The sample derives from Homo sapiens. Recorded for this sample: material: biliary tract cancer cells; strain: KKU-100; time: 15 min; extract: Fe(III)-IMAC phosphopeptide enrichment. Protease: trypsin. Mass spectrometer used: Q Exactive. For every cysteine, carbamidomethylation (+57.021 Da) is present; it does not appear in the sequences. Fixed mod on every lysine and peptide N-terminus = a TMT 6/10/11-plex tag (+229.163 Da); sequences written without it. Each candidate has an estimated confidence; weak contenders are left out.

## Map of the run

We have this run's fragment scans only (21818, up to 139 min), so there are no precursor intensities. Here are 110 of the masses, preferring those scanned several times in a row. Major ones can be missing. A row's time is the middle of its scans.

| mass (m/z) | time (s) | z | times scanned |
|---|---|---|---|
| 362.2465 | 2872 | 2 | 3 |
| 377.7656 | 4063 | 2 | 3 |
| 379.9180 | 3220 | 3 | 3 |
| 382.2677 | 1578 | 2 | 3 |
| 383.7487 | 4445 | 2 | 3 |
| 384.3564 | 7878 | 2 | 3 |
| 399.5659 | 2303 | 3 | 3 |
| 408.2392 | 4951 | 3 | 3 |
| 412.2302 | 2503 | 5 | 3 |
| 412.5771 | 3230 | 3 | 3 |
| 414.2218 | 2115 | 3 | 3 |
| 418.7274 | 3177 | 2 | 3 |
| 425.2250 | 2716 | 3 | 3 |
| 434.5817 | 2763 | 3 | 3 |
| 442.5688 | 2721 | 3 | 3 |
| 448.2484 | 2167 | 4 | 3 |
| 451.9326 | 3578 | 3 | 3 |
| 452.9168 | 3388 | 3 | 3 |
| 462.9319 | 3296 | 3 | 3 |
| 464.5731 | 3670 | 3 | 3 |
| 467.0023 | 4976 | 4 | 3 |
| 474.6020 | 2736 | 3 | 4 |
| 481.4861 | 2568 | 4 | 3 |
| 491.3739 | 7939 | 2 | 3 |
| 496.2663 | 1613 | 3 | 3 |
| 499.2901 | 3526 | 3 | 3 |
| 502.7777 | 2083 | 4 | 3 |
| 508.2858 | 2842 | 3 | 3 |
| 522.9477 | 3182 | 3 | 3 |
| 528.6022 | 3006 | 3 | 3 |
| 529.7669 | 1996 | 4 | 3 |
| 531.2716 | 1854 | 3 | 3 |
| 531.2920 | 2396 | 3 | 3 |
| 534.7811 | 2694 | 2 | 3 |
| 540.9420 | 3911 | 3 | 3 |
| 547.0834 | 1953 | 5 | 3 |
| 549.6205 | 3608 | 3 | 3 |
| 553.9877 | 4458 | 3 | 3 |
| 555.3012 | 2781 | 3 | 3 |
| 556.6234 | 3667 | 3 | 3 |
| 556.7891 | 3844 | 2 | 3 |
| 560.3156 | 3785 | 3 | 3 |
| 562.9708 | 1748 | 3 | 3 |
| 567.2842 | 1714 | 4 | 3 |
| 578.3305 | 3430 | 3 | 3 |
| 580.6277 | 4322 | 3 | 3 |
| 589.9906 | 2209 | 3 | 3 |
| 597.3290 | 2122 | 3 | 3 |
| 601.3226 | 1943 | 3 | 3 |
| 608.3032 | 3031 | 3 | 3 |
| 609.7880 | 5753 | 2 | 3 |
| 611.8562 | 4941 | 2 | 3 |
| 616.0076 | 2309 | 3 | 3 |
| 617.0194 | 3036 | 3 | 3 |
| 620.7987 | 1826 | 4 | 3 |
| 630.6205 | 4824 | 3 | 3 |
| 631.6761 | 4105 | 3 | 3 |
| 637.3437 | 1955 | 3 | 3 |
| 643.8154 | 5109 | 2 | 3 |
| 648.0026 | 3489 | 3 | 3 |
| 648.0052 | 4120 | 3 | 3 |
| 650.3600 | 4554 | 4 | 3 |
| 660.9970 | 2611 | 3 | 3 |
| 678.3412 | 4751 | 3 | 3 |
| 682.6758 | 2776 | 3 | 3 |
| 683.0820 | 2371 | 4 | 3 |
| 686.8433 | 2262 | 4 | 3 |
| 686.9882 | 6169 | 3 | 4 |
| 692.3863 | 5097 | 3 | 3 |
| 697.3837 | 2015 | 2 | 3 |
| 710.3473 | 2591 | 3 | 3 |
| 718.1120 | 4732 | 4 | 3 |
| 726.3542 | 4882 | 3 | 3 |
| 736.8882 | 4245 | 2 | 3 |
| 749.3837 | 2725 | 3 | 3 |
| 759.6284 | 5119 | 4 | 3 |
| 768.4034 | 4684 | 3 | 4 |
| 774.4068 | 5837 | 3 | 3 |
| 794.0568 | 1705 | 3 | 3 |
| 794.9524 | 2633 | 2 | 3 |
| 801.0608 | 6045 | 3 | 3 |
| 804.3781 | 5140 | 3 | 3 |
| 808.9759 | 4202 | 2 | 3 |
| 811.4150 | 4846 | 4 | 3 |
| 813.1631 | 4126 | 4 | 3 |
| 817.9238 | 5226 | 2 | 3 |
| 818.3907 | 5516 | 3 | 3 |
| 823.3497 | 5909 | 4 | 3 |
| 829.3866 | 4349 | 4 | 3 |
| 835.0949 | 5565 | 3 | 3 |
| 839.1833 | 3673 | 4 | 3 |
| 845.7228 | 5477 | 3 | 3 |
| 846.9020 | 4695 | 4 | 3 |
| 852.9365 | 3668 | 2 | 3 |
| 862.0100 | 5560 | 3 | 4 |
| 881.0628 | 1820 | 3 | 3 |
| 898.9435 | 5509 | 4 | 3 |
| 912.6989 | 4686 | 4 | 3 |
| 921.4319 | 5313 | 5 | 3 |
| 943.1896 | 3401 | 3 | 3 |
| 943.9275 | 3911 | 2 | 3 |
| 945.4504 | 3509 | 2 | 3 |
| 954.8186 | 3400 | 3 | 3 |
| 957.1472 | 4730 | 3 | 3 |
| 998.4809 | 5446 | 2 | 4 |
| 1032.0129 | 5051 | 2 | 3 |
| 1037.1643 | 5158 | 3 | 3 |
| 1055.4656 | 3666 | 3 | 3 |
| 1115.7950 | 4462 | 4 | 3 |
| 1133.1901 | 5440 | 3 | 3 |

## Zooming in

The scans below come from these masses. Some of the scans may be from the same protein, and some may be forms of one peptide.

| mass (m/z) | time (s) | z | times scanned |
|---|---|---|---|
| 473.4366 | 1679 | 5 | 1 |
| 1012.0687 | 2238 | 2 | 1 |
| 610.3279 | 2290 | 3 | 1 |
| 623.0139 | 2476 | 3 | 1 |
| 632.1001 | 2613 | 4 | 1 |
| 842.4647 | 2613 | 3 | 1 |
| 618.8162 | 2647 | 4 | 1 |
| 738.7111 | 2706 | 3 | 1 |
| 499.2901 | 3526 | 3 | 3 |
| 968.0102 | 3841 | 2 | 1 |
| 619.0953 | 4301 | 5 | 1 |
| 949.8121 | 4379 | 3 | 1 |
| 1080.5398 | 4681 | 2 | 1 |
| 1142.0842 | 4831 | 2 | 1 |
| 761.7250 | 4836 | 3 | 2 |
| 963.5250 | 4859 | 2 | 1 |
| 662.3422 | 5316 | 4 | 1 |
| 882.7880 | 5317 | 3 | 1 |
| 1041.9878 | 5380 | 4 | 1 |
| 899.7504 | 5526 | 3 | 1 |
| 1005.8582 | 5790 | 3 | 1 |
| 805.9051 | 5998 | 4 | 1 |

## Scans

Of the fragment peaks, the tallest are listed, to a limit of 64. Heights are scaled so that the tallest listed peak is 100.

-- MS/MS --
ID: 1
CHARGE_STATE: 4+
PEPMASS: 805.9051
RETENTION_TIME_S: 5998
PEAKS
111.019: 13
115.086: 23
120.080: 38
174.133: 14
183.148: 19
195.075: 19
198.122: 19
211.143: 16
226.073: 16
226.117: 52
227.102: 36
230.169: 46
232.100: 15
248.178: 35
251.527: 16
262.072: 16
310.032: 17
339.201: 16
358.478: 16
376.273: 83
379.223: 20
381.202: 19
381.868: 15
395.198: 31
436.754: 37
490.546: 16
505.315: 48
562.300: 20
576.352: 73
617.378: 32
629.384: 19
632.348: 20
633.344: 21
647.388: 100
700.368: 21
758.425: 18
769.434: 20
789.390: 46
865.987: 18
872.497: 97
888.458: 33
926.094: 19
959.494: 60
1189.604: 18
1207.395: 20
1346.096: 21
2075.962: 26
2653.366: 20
What it could be:
1. SSGTAS[+79.9663]SVAFT[+79.9663]PLQGLEIVNPQAAEK - 0.65
2. SSGTASS[+79.9663]VAFT[+79.9663]PLQGLEIVNPQAAEK - 0.25
From: U4/U6 small nuclear ribonucleoprotein Prp31 (PRPF31, Q8WWY3)
Fragment assignments, assuming the first: y(1) at 376.273 | y(2) at 505.315 | y(3) at 576.352 | y(4) at 647.388 | y(6) at 872.497 | y(6)²⁺ at 436.754 | b(4) at 562.300 | y(4)-H2O at 629.384 | y(5)-NH3 at 758.425 | y(5)-H2O²⁺ at 379.223 | b(7)-H3PO4 at 789.390 | b(8)-H3PO4 at 888.458 | b(9)-H3PO4 at 959.494 | int(PL-CO) at 183.148 | int(PQ-CO) at 198.122 | int(PL) at 211.143 | int(PQ) at 226.117 | int(PLQ) at 339.201 | Imm-F at 120.080 | cleaved tag at 230.169

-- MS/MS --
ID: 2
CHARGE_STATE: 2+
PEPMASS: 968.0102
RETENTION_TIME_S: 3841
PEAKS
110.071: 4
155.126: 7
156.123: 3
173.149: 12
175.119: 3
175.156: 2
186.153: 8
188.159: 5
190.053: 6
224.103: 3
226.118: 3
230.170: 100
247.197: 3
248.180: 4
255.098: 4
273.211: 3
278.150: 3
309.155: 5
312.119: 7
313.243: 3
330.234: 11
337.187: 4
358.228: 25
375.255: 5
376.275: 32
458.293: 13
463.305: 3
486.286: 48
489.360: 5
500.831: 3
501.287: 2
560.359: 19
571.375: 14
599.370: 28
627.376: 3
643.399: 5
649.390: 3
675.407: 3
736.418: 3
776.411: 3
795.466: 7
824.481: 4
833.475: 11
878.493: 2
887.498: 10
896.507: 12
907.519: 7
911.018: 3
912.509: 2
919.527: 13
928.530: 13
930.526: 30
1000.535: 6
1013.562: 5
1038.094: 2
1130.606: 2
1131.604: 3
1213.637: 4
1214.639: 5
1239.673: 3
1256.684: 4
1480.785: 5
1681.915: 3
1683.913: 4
What it could be:
1. QQLPQT[+79.9663]PPSCLK - 0.99
From: pre-rRNA 2'-O-ribose RNA methyltransferase FTSJ3 (FTSJ3, Q8IY81)
Fragment assignments: y(1) at 376.275 | y(2) at 489.360 | y(3) at 649.390 | y(4) at 736.418 | y(5) at 833.475 | y(6) at 930.526 | b(1) at 358.228 | b(2) at 486.286 | b(3) at 599.370 | b(5) at 824.481 | y(6)-H2O at 912.509 | y(7)-H3PO4 at 1013.562 | b(6)-H3PO4 at 907.519 | a(1) at 330.234 | a(2) at 458.293 | a(3) at 571.375 | int(PQ) at 226.118 | cleaved tag at 230.170

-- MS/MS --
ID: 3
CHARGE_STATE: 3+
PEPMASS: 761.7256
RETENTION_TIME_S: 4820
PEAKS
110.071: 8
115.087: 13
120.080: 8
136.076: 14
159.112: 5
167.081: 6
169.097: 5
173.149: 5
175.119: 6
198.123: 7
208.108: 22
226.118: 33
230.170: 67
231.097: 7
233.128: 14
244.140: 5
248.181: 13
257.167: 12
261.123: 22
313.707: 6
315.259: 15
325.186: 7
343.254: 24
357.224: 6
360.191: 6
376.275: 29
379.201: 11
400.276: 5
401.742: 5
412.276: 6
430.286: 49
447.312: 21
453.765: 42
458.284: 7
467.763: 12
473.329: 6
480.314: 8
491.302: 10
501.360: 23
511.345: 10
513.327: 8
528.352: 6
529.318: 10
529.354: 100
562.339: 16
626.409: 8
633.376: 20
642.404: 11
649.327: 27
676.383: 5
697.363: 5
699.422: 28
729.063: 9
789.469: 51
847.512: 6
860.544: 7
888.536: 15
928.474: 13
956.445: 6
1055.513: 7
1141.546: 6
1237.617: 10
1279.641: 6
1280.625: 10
What it could be:
1. LSVPYVPQVTDEDRLS[+79.9663]R - 0.99
From: Protein EFR3 homolog A (EFR3A, Q14156)
Fragment assignments: y(1) at 175.119 | b(1) at 343.254 | b(2) at 430.286 | b(3) at 529.354 | b(4) at 626.409 | b(5) at 789.469 | b(6) at 888.536 | y(2)-H3PO4 at 244.140 | y(3)-H3PO4 at 357.224 | y(4)-H3PO4 at 513.327 | y(4)-H3PO4²⁺ at 257.167 | y(6)-H3PO4²⁺ at 379.201 | y(11)-H3PO4²⁺ at 649.327 | b(2)-H2O at 412.276 | b(3)-H2O at 511.345 | a(1) at 315.259 | a(3) at 501.360 | a(6) at 860.544 | precursor-H3PO4³⁺ at 729.063 | int(PQ-CO) at 198.123 | int(PQ) at 226.118 | int(PY-CO) at 233.128 | int(PY) at 261.123 | int(VPQ) at 325.186 | int(VPY) at 360.191 | Imm-Y at 136.076 | cleaved tag at 230.170

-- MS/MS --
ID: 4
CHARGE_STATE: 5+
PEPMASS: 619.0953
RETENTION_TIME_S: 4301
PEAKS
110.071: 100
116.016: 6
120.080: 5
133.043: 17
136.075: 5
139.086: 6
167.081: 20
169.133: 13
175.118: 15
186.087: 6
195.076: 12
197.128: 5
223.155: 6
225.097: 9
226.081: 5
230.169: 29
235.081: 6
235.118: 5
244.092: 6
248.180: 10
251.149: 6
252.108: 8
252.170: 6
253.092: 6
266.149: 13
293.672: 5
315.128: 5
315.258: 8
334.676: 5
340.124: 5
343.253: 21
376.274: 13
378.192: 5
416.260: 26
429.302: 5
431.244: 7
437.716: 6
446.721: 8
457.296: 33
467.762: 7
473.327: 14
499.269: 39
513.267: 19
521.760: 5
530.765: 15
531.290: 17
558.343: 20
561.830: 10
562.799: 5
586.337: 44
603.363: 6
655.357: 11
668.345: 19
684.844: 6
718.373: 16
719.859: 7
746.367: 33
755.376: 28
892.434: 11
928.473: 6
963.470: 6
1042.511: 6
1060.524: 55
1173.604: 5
What it could be:
1. LNECIS[+79.9663]PVANEMNHLPAHSHDLQR - 0.99
From: Nuclear autoantigen Sp-100 (SP100, P23497)
Fragment assignments: y(1) at 175.118 | y(3) at 416.260 | y(4) at 531.290 | y(4)²⁺ at 266.149 | y(5) at 668.345 | y(5)²⁺ at 334.676 | y(6) at 755.376 | y(6)²⁺ at 378.192 | y(7) at 892.434 | y(7)²⁺ at 446.721 | y(8) at 963.470 | y(9) at 1060.524 | y(9)²⁺ at 530.765 | y(10) at 1173.604 | b(1) at 343.253 | b(2) at 457.296 | b(3) at 586.337 | b(4) at 746.367 | y(7)-H2O²⁺ at 437.716 | y(9)-H2O at 1042.511 | y(9)-H2O²⁺ at 521.760 | b(6)-H3PO4 at 928.473 | a(1) at 315.258 | a(2) at 429.302 | a(3) at 558.343 | a(4) at 718.373 | int(PV-CO) at 169.133 | int(AN) at 186.087 | int(PV) at 197.128 | int(HL-CO) at 223.155 | int(HS) at 225.097 | int(NE-H2O) at 226.081 | int(NE) at 244.092 | int(HL) at 251.149 | int(NH) at 252.108 | int(HD) at 253.092 | int(ANE) at 315.128 | int(SHD) at 340.124 | Imm-H at 110.071 | Imm-C(cam) at 133.043 | cleaved tag at 230.169

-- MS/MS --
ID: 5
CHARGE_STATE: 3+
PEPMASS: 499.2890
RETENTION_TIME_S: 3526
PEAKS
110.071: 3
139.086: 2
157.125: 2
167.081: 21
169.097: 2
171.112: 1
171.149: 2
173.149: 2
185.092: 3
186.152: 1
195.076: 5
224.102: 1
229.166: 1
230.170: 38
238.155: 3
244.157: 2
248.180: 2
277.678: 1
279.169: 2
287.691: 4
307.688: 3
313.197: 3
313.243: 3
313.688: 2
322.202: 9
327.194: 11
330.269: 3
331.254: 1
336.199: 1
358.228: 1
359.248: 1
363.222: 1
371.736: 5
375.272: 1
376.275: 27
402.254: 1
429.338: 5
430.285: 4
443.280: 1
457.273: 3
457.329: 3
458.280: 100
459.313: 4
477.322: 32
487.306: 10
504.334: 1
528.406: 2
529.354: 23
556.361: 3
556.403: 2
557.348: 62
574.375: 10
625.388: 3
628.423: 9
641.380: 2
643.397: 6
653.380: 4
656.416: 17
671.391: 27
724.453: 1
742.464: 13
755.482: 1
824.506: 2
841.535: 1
What it could be: no reliable match

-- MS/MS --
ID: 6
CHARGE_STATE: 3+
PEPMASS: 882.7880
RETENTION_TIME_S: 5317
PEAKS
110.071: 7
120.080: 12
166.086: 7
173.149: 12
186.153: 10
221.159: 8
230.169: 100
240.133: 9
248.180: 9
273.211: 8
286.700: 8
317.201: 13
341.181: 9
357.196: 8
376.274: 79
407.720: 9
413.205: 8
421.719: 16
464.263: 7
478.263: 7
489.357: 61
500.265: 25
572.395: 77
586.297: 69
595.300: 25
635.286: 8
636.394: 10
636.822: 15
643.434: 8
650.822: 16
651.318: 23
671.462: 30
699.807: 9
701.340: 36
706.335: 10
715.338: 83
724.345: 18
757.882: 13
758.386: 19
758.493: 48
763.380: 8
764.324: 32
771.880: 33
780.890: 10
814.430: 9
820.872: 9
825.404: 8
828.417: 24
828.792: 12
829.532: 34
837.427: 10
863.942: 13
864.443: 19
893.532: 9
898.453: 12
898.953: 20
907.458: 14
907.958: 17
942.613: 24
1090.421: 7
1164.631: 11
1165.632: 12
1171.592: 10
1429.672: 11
What it could be:
1. SNS[+79.9663]GRELTDEEILASVM[+15.9949]IK - 0.95
2. S[+79.9663]NSGRELTDEEILASVM[+15.9949]IK - 0.05
From: WD repeat-containing protein 44 (WDR44, Q5JSH3)
Fragment assignments, assuming the first: y(1) at 376.274 | y(2) at 489.357 | y(3) at 636.394 | y(6) at 893.532 | b(1) at 317.201 | b(9)²⁺ at 635.286 | b(10)²⁺ at 699.807 | b(11)²⁺ at 764.324 | b(12)²⁺ at 820.872 | y(3)-CH4SO at 572.395 | y(4)-CH4SO at 671.462 | y(5)-CH4SO at 758.493 | y(6)-CH4SO at 829.532 | y(7)-CH4SO at 942.613 | b(3)-H3PO4 at 500.265 | b(5)-H3PO4²⁺ at 357.196 | b(6)-H3PO4²⁺ at 421.719 | b(7)-H3PO4²⁺ at 478.263 | b(9)-H3PO4 at 1171.592 | b(9)-H3PO4²⁺ at 586.297 | b(10)-H3PO4²⁺ at 650.822 | b(11)-H3PO4 at 1429.672 | b(11)-H3PO4²⁺ at 715.338 | b(12)-H3PO4²⁺ at 771.880 | b(13)-H3PO4²⁺ at 828.417 | b(14)-H3PO4²⁺ at 863.942 | b(15)-H3PO4²⁺ at 907.458 | cleaved tag at 230.169 | b(10)-H3PO4²⁺ M+1 at 651.318 | b(14)-H3PO4²⁺ M+1 at 864.443 | b(15)-H3PO4²⁺ M+1 at 907.958

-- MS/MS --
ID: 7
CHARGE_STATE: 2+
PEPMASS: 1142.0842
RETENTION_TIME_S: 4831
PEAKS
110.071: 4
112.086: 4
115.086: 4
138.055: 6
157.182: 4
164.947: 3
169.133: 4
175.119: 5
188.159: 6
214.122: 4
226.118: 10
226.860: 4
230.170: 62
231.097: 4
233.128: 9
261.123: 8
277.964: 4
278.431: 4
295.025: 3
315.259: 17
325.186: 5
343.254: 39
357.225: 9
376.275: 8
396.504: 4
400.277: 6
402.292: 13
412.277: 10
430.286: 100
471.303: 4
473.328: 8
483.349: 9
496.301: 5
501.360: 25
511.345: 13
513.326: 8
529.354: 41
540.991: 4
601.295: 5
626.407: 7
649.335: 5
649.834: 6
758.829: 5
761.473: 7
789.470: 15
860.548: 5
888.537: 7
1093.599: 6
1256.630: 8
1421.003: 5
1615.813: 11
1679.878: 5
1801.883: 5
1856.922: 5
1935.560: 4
The same neutral mass as scan 3, in a different charge state and at about the same time. Shared peaks include scan 3's b(1), b(2), b(3), b(4), b(5), b(6) and y(1).
What it could be:
1. LSVPYVPQVTDEDRLS[+79.9663]R - 0.95
From: Protein EFR3 homolog A (EFR3A, Q14156)
Fragment assignments: y(1) at 175.119 | b(1) at 343.254 | b(2) at 430.286 | b(3) at 529.354 | b(4) at 626.407 | b(5) at 789.470 | b(6) at 888.537 | y(3)-H3PO4 at 357.225 | y(4)-H3PO4 at 513.326 | b(2)-H2O at 412.277 | b(3)-H2O at 511.345 | a(1) at 315.259 | a(2) at 402.292 | a(3) at 501.360 | a(5) at 761.473 | a(6) at 860.548 | int(PQ) at 226.118 | int(PY-CO) at 233.128 | int(PY) at 261.123 | int(VPQ) at 325.186 | Imm-R-NH3 at 112.086 | cleaved tag at 230.170

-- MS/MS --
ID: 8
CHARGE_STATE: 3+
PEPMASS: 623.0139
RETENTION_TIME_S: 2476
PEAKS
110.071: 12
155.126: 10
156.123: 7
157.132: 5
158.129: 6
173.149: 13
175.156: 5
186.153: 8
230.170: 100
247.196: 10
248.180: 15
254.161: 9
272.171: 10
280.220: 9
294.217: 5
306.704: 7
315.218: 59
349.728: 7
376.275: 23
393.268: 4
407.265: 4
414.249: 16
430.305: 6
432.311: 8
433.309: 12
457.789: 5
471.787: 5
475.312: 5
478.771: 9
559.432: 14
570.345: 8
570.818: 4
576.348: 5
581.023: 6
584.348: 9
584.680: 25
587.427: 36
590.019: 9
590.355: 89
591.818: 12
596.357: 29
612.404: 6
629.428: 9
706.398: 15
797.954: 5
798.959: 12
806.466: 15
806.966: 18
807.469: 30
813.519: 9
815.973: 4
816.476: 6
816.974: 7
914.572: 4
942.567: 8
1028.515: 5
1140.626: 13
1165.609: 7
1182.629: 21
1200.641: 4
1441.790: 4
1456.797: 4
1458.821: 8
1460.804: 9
What it could be:
1. KPEEES[+79.9663]PRK - 0.99
From: Nuclear autoantigenic sperm protein (NASP, P49321)
Fragment assignments: y(1) at 376.275 | y(3) at 629.428 | y(3)²⁺ at 315.218 | b(1) at 587.427 | b(1)²⁺ at 294.217 | b(3) at 813.519 | b(3)²⁺ at 407.265 | b(4) at 942.567 | b(4)²⁺ at 471.787 | y(3)-NH3 at 612.404 | y(3)-NH3²⁺ at 306.704 | y(4)-H3PO4²⁺ at 349.728 | y(5)-H3PO4²⁺ at 414.249 | y(6)-H3PO4²⁺ at 478.771 | y(8)-H3PO4 at 1182.629 | y(8)-H3PO4²⁺ at 591.818 | b(6)-H3PO4 at 1140.626 | b(6)-H3PO4²⁺ at 570.818 | a(1) at 559.432 | a(4) at 914.572 | precursor-H3PO4³⁺ at 590.355 | int(PR) at 254.161 | cleaved tag at 230.170

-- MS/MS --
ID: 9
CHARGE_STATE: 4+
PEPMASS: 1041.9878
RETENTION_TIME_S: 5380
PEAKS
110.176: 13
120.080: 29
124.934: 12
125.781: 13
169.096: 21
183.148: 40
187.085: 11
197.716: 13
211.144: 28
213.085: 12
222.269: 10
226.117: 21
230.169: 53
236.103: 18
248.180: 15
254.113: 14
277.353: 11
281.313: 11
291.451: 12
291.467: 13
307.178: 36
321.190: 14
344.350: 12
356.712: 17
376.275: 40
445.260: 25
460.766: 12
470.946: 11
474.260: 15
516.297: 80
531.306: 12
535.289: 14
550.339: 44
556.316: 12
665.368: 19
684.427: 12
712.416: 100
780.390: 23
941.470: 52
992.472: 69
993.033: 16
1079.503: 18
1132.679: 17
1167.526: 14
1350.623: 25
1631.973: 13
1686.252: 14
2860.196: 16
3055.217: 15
What it could be:
1. SQAPVCS[+79.9663]PLVFSDPLM[+15.9949]GPASASSSNPSSSPDDDSSK at M+2 - 0.70
2. SQAPVCS[+79.9663]PLVFSDPLM[+15.9949]GPASASSSN[+0.9840]PSSSPDDDSSK at M+1 - 0.10
From: TBC1 domain family member 5 (TBC1D5, Q92609), if the peptide is right
Fragment assignments, assuming the first: y(1) at 376.275 | y(3) at 550.339 | y(4) at 665.368 | y(5) at 780.390 | y(7) at 992.472 | y(8) at 1079.503 | y(11) at 1350.623 | b(2) at 445.260 | b(3) at 516.297 | b(5) at 712.416 | b(7)-H3PO4 at 941.470 | a(5) at 684.427 | int(AP) at 169.096 | int(PL-CO) at 183.148 | int(PL) at 211.144 | int(DP) at 213.085 | int(GPA) at 226.117 | Imm-F at 120.080 | cleaved tag at 230.169

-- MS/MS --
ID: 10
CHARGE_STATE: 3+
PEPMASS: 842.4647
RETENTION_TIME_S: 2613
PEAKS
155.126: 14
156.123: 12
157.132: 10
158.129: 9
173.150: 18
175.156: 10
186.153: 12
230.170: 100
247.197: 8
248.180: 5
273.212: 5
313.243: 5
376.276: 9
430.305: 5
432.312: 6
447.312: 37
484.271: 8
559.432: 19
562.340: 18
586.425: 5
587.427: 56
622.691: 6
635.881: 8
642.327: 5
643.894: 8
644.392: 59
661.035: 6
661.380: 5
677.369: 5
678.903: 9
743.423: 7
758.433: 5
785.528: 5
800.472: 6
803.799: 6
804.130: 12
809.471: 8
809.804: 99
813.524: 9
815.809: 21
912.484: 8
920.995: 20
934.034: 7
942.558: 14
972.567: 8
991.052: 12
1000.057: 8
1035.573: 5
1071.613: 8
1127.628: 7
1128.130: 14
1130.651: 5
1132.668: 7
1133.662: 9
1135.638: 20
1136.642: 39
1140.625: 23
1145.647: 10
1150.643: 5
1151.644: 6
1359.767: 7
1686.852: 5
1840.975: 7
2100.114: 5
Relative to scan 8, the neutral mass is about 658.35 Da heavier. Shared peaks include that scan's b(1), b(3), b(4) and y(1). Moved by the same mass, divided by the ion's charge: that scan's y(3)²⁺ to 644.392 (y(7)²⁺ here).
What it could be:
1. KPEEES[+79.9663]PRKDDAK - 0.99
From: Nuclear autoantigenic sperm protein (NASP, P49321)
Fragment assignments: y(1) at 376.276 | y(2) at 447.312 | y(3) at 562.340 | y(4) at 677.369 | y(7)²⁺ at 644.392 | b(1) at 587.427 | b(3) at 813.524 | b(4) at 942.558 | b(5) at 1071.613 | y(7)-NH3²⁺ at 635.881 | y(8)-H3PO4²⁺ at 678.903 | y(9)-H3PO4²⁺ at 743.423 | y(12)-H3PO4 at 1840.975 | y(12)-H3PO4²⁺ at 920.995 | b(6)-H3PO4 at 1140.625 | b(11)-H3PO4²⁺ at 991.052 | a(1) at 559.432 | a(3) at 785.528 | precursor-H3PO4³⁺ at 809.804 | cleaved tag at 230.170

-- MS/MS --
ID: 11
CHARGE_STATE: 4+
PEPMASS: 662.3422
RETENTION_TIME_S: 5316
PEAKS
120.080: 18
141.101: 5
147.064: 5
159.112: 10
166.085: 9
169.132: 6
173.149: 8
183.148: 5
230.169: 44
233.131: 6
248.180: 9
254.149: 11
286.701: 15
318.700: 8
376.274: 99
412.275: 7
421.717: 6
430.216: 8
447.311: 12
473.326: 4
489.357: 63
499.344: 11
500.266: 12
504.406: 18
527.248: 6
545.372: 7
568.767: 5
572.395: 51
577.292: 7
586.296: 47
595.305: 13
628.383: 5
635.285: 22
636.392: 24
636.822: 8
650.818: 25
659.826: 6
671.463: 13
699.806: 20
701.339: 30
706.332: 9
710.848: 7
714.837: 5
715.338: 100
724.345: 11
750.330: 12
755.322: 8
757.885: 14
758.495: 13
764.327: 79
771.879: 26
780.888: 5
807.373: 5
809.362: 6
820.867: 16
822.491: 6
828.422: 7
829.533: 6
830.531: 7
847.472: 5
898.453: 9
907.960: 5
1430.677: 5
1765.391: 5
Same neutral mass as scan 6, at another charge and at about the same time. A modification may sit on another residue here, which would move the fragments between the two sites. Shared peaks include that scan's b(9)²⁺, b(10)²⁺, b(11)²⁺, b(12)²⁺, y(1), y(2) and y(3).
What it could be:
1. S[+79.9663]NSGRELTDEEILASVM[+15.9949]IK - 0.60
2. SNS[+79.9663]GRELTDEEILASVM[+15.9949]IK - 0.35
From: WD repeat-containing protein 44 (WDR44, Q5JSH3)
Fragment assignments, assuming the first: y(1) at 376.274 | y(2) at 489.357 | y(3) at 636.392 | y(3)²⁺ at 318.700 | y(5) at 822.491 | b(7)²⁺ at 527.248 | b(9)²⁺ at 635.285 | b(10)²⁺ at 699.806 | b(11)²⁺ at 764.327 | b(12)²⁺ at 820.867 | y(3)-CH4SO at 572.395 | y(3)-CH4SO²⁺ at 286.701 | y(4)-CH4SO at 671.463 | y(5)-CH4SO at 758.495 | y(6)-CH4SO at 829.533 | b(3)-H3PO4 at 500.266 | b(6)-H3PO4²⁺ at 421.717 | b(8)-H2O²⁺ at 568.767 | b(9)-H3PO4²⁺ at 586.296 | b(10)-H3PO4²⁺ at 650.818 | b(11)-H3PO4²⁺ at 715.338 | b(11)-H2O²⁺ at 755.322 | b(12)-H3PO4²⁺ at 771.879 | b(13)-H3PO4²⁺ at 828.422 | cleaved tag at 230.169 | y(6)-CH4SO M+1 at 830.531

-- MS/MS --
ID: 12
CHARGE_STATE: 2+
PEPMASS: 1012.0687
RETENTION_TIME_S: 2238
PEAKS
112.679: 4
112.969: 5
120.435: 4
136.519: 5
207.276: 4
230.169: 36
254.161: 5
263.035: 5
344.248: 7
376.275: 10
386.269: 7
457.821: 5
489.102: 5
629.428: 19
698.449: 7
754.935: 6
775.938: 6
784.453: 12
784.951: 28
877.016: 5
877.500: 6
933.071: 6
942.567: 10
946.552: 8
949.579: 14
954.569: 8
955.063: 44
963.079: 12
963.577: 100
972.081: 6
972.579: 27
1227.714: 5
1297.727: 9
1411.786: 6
What it could be:
1. RKPEEES[+79.9663]PRK - 0.90
From: Nuclear autoantigenic sperm protein (NASP, P49321)
Fragment assignments: y(1) at 376.275 | y(3) at 629.428 | b(1) at 386.269 | b(6) at 1227.714 | y(4)-H3PO4 at 698.449 | precursor-H3PO4²⁺ at 963.079 | cleaved tag at 230.169

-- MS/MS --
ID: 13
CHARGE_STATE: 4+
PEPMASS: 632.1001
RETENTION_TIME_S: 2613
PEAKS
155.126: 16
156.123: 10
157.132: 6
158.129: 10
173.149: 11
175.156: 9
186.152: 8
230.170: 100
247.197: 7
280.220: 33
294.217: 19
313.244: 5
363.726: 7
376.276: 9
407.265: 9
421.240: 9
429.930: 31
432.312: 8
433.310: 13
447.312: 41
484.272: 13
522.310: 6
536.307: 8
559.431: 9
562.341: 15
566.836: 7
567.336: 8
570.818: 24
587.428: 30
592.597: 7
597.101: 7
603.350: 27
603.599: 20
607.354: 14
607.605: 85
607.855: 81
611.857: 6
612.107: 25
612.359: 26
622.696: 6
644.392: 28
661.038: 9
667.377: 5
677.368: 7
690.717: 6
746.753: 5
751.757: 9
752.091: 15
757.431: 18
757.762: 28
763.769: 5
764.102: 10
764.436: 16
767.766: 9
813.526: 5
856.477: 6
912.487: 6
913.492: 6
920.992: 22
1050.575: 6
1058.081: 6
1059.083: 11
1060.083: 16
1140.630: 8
The same neutral mass as scan 10, at another charge and at about the same time. The peaks in common include scan 10's b(1), b(3), y(1), y(2), y(3), y(4) and y(7)²⁺.
What it could be:
1. KPEEES[+79.9663]PRKDDAK - 0.99
From: Nuclear autoantigenic sperm protein (NASP, P49321)
Fragment assignments: y(1) at 376.276 | y(2) at 447.312 | y(3) at 562.341 | y(4) at 677.368 | y(7)²⁺ at 644.392 | y(7)³⁺ at 429.930 | b(1) at 587.428 | b(1)²⁺ at 294.217 | b(3) at 813.526 | b(3)²⁺ at 407.265 | b(5)²⁺ at 536.307 | y(12)-H3PO4²⁺ at 920.992 | b(6)-H3PO4 at 1140.630 | b(6)-H3PO4²⁺ at 570.818 | a(1) at 559.431 | precursor-H3PO4⁴⁺ at 607.605 | cleaved tag at 230.170 | precursor-H3PO4⁴⁺ M+1 at 607.855

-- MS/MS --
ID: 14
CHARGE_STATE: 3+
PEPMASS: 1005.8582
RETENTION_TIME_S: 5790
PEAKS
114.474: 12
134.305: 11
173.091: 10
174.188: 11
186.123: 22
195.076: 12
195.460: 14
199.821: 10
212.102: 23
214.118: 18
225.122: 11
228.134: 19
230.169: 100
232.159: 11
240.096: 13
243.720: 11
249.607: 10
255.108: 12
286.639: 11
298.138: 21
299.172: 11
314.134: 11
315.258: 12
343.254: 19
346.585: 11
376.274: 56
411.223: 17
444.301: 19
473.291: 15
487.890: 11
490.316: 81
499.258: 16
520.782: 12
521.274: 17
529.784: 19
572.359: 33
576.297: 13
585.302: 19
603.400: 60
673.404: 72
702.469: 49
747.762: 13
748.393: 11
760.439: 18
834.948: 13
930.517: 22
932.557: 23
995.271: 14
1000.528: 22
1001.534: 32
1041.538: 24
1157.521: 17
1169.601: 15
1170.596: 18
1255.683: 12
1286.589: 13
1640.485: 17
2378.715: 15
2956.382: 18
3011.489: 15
What it could be:
1. LTQTSS[+79.9663]TEQLNVLETETEVLNK - 0.70
2. LTQTSST[+79.9663]EQLNVLETETEVLNK - 0.25
From: WD repeat-containing protein 44 (WDR44, Q5JSH3)
Fragment assignments, assuming the first: y(1) at 376.274 | y(2) at 490.316 | y(3) at 603.400 | y(4) at 702.469 | y(6) at 932.557 | b(1) at 343.254 | b(2) at 444.301 | b(3) at 572.359 | b(4) at 673.404 | b(5) at 760.439 | b(8) at 1157.521 | y(2)-NH3 at 473.291 | a(1) at 315.258 | cleaved tag at 230.169

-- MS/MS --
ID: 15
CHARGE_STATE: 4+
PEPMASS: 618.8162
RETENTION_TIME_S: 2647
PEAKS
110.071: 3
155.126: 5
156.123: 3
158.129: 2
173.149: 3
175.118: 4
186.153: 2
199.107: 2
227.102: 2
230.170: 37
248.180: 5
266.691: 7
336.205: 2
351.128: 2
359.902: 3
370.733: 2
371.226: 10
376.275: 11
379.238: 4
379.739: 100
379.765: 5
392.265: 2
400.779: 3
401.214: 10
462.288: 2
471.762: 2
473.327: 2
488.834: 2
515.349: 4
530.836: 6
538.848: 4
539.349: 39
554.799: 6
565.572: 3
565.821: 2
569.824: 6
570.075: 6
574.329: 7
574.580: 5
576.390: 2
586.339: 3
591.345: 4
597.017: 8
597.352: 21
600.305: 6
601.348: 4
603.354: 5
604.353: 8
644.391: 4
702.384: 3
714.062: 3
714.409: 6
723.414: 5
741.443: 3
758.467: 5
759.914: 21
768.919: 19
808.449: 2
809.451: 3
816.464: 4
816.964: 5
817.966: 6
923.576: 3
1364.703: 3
What it could be:
1. GKRPPT[+79.9663]PCS[+79.9663]DPERK - 0.90
From: HIRA-interacting protein 3 (HIRIP3, Q9BW71)
Fragment assignments: y(1) at 376.275 | y(2)²⁺ at 266.691 | y(4) at 758.467 | y(4)²⁺ at 379.739 | b(3)²⁺ at 400.779 | y(2)-NH3 at 515.349 | y(3)-NH3 at 644.391 | y(4)-NH3 at 741.443 | y(4)-H2O²⁺ at 370.733 | y(4)-NH3²⁺ at 371.226 | y(6)-H3PO4²⁺ at 471.762 | y(8)-H3PO4²⁺ at 600.305 | b(3)-NH3²⁺ at 392.265 | b(6)-H3PO4²⁺ at 539.349 | int(PE-CO) at 199.107 | int(PE) at 227.102 | cleaved tag at 230.170

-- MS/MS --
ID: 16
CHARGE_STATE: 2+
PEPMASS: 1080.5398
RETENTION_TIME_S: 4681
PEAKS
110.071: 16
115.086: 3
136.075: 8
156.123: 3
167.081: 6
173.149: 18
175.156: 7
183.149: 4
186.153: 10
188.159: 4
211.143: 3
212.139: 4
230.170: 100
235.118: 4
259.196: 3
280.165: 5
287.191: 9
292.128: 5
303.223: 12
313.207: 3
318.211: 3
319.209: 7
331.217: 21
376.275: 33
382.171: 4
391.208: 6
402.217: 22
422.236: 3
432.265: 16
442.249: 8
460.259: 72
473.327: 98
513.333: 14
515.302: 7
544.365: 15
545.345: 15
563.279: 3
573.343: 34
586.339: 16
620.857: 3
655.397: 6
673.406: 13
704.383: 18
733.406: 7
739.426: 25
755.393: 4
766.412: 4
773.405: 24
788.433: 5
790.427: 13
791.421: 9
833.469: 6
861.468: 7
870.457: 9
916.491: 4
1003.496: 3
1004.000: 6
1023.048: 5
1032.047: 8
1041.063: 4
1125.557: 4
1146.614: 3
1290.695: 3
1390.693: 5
What it could be:
1. TEIMS[+79.9663]PLYQDEAPK - 0.90
2. TEIMSPLY[+79.9663]QDEAPK - 0.10
From: pre-rRNA 2'-O-ribose RNA methyltransferase FTSJ3 (FTSJ3, Q8IY81)
Fragment assignments, assuming the first: y(1) at 376.275 | y(2) at 473.327 | y(3) at 544.365 | y(4) at 673.406 | y(5) at 788.433 | y(6) at 916.491 | b(1) at 331.217 | b(2) at 460.259 | b(3) at 573.343 | b(4) at 704.383 | y(4)-H2O at 655.397 | b(2)-H2O at 442.249 | b(5)-H3PO4 at 773.405 | b(6)-H3PO4 at 870.457 | b(8)-H3PO4 at 1146.614 | a(1) at 303.223 | a(2) at 432.265 | a(3) at 545.345 | int(PL-CO) at 183.149 | int(PL) at 211.143 | int(YQ) at 292.128 | Imm-Y at 136.075 | cleaved tag at 230.170

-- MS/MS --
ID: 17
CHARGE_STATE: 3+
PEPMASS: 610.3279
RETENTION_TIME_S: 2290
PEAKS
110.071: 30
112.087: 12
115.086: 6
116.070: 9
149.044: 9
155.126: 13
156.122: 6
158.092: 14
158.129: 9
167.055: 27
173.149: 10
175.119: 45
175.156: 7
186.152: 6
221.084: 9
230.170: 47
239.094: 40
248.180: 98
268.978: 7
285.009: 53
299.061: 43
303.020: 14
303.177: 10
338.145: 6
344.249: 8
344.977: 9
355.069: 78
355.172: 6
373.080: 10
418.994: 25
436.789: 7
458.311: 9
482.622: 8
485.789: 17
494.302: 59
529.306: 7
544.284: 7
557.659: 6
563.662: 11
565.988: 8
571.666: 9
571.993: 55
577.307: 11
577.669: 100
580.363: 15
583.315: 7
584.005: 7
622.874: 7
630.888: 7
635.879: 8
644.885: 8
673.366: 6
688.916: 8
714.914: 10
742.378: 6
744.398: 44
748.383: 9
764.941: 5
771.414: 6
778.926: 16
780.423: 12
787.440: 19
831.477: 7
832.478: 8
What it could be:
1. RKEDSLTAS[+79.9663]QR - 0.45
2. RKEDSLT[+79.9663]ASQR - 0.45
From: Small EDRK-rich factor 1 (SERF1A, O75920)
Fragment assignments, assuming the first: y(1) at 175.119 | y(2) at 303.177 | b(3)²⁺ at 436.789 | b(4)²⁺ at 494.302 | b(7)²⁺ at 644.885 | y(1)-NH3 at 158.092 | y(5)-H3PO4 at 544.284 | y(7)-H3PO4 at 744.398 | y(10)-H3PO4²⁺ at 673.366 | b(4)-NH3²⁺ at 485.789 | b(5)-NH3²⁺ at 529.306 | b(7)-H2O²⁺ at 635.879 | b(9)-H3PO4²⁺ at 714.914 | precursor-H3PO4³⁺ at 577.669 | Imm-R-NH3 at 112.087 | cleaved tag at 230.170

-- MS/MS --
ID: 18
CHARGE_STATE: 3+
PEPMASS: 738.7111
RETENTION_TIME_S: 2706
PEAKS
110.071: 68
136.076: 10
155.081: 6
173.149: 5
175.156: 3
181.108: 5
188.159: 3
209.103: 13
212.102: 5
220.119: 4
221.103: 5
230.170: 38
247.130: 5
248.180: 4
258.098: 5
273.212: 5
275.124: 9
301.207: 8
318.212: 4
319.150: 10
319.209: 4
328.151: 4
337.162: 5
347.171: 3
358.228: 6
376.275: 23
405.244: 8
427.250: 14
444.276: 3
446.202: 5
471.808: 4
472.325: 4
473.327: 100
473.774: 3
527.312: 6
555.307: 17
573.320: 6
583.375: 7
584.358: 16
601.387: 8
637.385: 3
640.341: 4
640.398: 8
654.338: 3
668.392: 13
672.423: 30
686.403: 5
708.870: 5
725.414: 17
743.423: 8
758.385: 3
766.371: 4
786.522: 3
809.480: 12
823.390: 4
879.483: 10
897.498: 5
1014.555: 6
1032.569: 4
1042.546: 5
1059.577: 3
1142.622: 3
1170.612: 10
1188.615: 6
What it could be:
1. AGS[+79.9663]QLGPGYQHHAQPK - 0.99
From: Kinesin-like protein KIF23 (KIF23, Q02241)
Fragment assignments: y(1) at 376.275 | y(2) at 473.327 | y(3) at 601.387 | y(4) at 672.423 | y(5) at 809.480 | y(5)²⁺ at 405.244 | y(6)²⁺ at 473.774 | b(1) at 301.207 | b(2) at 358.228 | b(5) at 766.371 | b(6) at 823.390 | y(3)-H2O at 583.375 | y(3)-NH3 at 584.358 | b(3)-H3PO4 at 427.250 | b(4)-H3PO4 at 555.307 | b(5)-H3PO4 at 668.392 | b(6)-H3PO4 at 725.414 | b(8)-H3PO4 at 879.483 | b(9)-H3PO4 at 1042.546 | b(10)-H3PO4 at 1170.612 | b(11)-H3PO4²⁺ at 654.338 | b(13)-H3PO4²⁺ at 758.385 | a(1) at 273.212 | int(GP) at 155.081 | int(HA-CO) at 181.108 | int(HA) at 209.103 | int(GPG) at 212.102 | int(HH-CO) at 247.130 | int(HH) at 275.124 | int(HAQ) at 337.162 | int(PGYQ) at 446.202 | Imm-H at 110.071 | Imm-Y at 136.076 | cleaved tag at 230.170

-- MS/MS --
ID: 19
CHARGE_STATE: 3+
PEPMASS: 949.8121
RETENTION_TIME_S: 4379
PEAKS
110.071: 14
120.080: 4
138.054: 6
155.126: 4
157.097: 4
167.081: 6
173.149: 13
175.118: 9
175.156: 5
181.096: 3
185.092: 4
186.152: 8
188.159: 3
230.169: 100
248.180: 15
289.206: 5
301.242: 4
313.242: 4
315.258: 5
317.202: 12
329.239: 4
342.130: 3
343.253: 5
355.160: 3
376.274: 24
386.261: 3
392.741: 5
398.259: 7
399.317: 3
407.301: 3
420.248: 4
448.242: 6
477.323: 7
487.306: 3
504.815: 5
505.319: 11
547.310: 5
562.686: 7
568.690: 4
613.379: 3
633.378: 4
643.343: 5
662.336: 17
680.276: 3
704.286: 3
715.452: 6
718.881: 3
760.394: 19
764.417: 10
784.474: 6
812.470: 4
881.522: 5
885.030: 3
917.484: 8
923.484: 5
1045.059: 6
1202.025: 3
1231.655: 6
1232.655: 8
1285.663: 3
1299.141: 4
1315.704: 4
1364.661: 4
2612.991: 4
What it could be:
1. SMVDASEEKT[+79.9663]PEQIMQEK - 0.70
2. SMVDAS[+79.9663]EEKTPEQIMQEK - 0.25
From: Centromere protein H (CENPH, Q9H3R5)
Fragment assignments, assuming the first: y(1) at 376.274 | y(2) at 505.319 | y(3) at 633.378 | y(4) at 764.417 | y(8) at 1231.655 | b(1) at 317.202 | b(2) at 448.242 | b(3) at 547.310 | b(4) at 662.336 | y(2)-H2O at 487.306 | a(1) at 289.206 | a(2) at 420.248 | int(PEQ) at 355.160 | cleaved tag at 230.169 | y(8) M+1 at 1232.655

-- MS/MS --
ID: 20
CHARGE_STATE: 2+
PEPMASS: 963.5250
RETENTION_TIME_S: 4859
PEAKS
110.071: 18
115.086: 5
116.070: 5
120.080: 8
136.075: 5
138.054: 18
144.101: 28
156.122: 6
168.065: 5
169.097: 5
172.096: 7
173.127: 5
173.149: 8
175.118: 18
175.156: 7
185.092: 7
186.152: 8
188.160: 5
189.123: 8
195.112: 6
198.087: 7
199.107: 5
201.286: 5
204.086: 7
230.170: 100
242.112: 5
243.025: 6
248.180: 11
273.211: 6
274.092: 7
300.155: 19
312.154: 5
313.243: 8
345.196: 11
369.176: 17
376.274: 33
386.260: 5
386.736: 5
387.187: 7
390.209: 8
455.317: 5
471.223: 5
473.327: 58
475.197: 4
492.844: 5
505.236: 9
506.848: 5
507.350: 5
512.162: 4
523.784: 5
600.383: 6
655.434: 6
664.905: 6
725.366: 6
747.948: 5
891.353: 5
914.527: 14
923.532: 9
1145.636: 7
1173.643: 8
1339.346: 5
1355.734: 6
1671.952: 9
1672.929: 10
What it could be: unassigned

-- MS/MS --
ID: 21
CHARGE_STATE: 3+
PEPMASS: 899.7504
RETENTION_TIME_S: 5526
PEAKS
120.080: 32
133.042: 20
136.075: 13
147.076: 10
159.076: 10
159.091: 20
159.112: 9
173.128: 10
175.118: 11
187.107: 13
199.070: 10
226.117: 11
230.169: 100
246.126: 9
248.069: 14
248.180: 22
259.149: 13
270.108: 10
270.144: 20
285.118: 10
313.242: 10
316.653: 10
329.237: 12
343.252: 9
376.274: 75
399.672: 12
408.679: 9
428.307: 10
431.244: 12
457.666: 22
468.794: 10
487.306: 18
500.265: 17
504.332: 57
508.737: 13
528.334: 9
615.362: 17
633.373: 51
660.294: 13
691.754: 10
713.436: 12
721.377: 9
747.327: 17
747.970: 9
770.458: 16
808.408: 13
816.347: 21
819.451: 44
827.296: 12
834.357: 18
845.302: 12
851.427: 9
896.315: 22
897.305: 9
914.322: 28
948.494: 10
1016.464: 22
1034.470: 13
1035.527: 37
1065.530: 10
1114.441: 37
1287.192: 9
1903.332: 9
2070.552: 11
What it could be:
1. SNS[+79.9663]CSSISVASCISEWEQK - 0.95
From: Kinesin-like protein KIF23 (KIF23, Q02241)
Fragment assignments: y(1) at 376.274 | y(2) at 504.332 | y(3) at 633.373 | y(4) at 819.451 | y(5) at 948.494 | y(6) at 1035.527 | b(2) at 431.244 | b(5) at 845.302 | y(2)-NH3 at 487.306 | y(3)-H2O at 615.362 | b(3)-H3PO4 at 500.265 | b(4)-H3PO4 at 660.294 | b(5)-H3PO4 at 747.327 | b(5)-H2O at 827.296 | b(6)-H3PO4 at 834.357 | b(6)-H2O at 914.322 | b(8)-H3PO4 at 1034.470 | b(8)-H2O at 1114.441 | int(AS) at 159.076 | int(SV-CO) at 159.112 | int(SV) at 187.107 | int(CS) at 248.069 | Imm-C(cam) at 133.042 | Imm-W at 159.091 | cleaved tag at 230.169

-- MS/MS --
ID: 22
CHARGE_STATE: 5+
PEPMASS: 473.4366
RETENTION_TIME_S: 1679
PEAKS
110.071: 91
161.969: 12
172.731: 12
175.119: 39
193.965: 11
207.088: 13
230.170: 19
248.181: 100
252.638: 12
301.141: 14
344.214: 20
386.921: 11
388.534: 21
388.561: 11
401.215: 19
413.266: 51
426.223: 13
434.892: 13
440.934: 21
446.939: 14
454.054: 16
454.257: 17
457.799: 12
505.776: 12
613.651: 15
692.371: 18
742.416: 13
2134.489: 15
What it could be: unassigned

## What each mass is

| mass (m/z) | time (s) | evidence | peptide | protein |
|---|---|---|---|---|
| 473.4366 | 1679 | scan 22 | unassigned | - |
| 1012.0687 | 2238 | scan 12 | RKPEEES[+79.9663]PRK | NASP |
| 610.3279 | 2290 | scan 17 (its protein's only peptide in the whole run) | RKEDSLTAS[+79.9663]QR (site uncertain) | SERF1A (rests on one peptide) |
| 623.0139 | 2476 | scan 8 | KPEEES[+79.9663]PRK | NASP |
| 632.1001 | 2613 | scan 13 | KPEEES[+79.9663]PRKDDAK | NASP |
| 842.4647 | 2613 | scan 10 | KPEEES[+79.9663]PRKDDAK | NASP |
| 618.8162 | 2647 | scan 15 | GKRPPT[+79.9663]PCS[+79.9663]DPERK | HIRIP3 |
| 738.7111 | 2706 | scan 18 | AGS[+79.9663]QLGPGYQHHAQPK | KIF23 |
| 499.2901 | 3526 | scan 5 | unassigned | - |
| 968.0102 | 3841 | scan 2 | QQLPQT[+79.9663]PPSCLK | FTSJ3 |
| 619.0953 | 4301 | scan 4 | LNECIS[+79.9663]PVANEMNHLPAHSHDLQR | SP100 |
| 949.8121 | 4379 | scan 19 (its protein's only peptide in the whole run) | SMVDASEEKT[+79.9663]PEQIMQEK (site uncertain) | CENPH (rests on one peptide) |
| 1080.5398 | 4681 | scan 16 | TEIMS[+79.9663]PLYQDEAPK (site uncertain) | FTSJ3 |
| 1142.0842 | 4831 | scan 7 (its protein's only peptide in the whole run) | LSVPYVPQVTDEDRLS[+79.9663]R | EFR3A (rests on one peptide) |
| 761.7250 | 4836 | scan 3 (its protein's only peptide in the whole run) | LSVPYVPQVTDEDRLS[+79.9663]R | EFR3A (rests on one peptide) |
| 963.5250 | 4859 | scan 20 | unassigned | - |
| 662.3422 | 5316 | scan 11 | S[+79.9663]NSGRELTDEEILASVM[+15.9949]IK (site uncertain) | WDR44 |
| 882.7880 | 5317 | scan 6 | SNS[+79.9663]GRELTDEEILASVM[+15.9949]IK (site uncertain) | WDR44 |
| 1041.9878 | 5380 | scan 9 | SQAPVCS[+79.9663]PLVFSDPLM[+15.9949]GPASASSSNPSSSPDDDSSK at M+2 (uncertain) | TBC1D5, if the peptide is right |
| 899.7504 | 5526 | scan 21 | SNS[+79.9663]CSSISVASCISEWEQK | KIF23 |
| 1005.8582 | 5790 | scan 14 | LTQTSS[+79.9663]TEQLNVLETETEVLNK (site uncertain) | WDR44 |
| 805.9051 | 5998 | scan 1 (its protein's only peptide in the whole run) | SSGTAS[+79.9663]SVAFT[+79.9663]PLQGLEIVNPQAAEK (site uncertain) | PRPF31 (rests on one peptide) |

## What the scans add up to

- Scans 2 and 16: 2 peptides of pre-rRNA 2'-O-ribose RNA methyltransferase FTSJ3 (FTSJ3, Q8IY81). These scans cover residues 568-593 of its 847 residues.
- Scans 6, 11 and 14: 2 peptides of WD repeat-containing protein 44 (WDR44, Q5JSH3). These scans cover residues 157-178 and 342-360 of its 913 residues.
- Scans 8, 10, 12 and 13: 3 peptides of Nuclear autoantigenic sperm protein (NASP, P49321). These scans cover residues 720-733 of its 788 residues.
- Scans 18 and 21: 2 peptides of Kinesin-like protein KIF23 (KIF23, Q02241). These scans cover residues 714-732 and 941-956 of its 960 residues.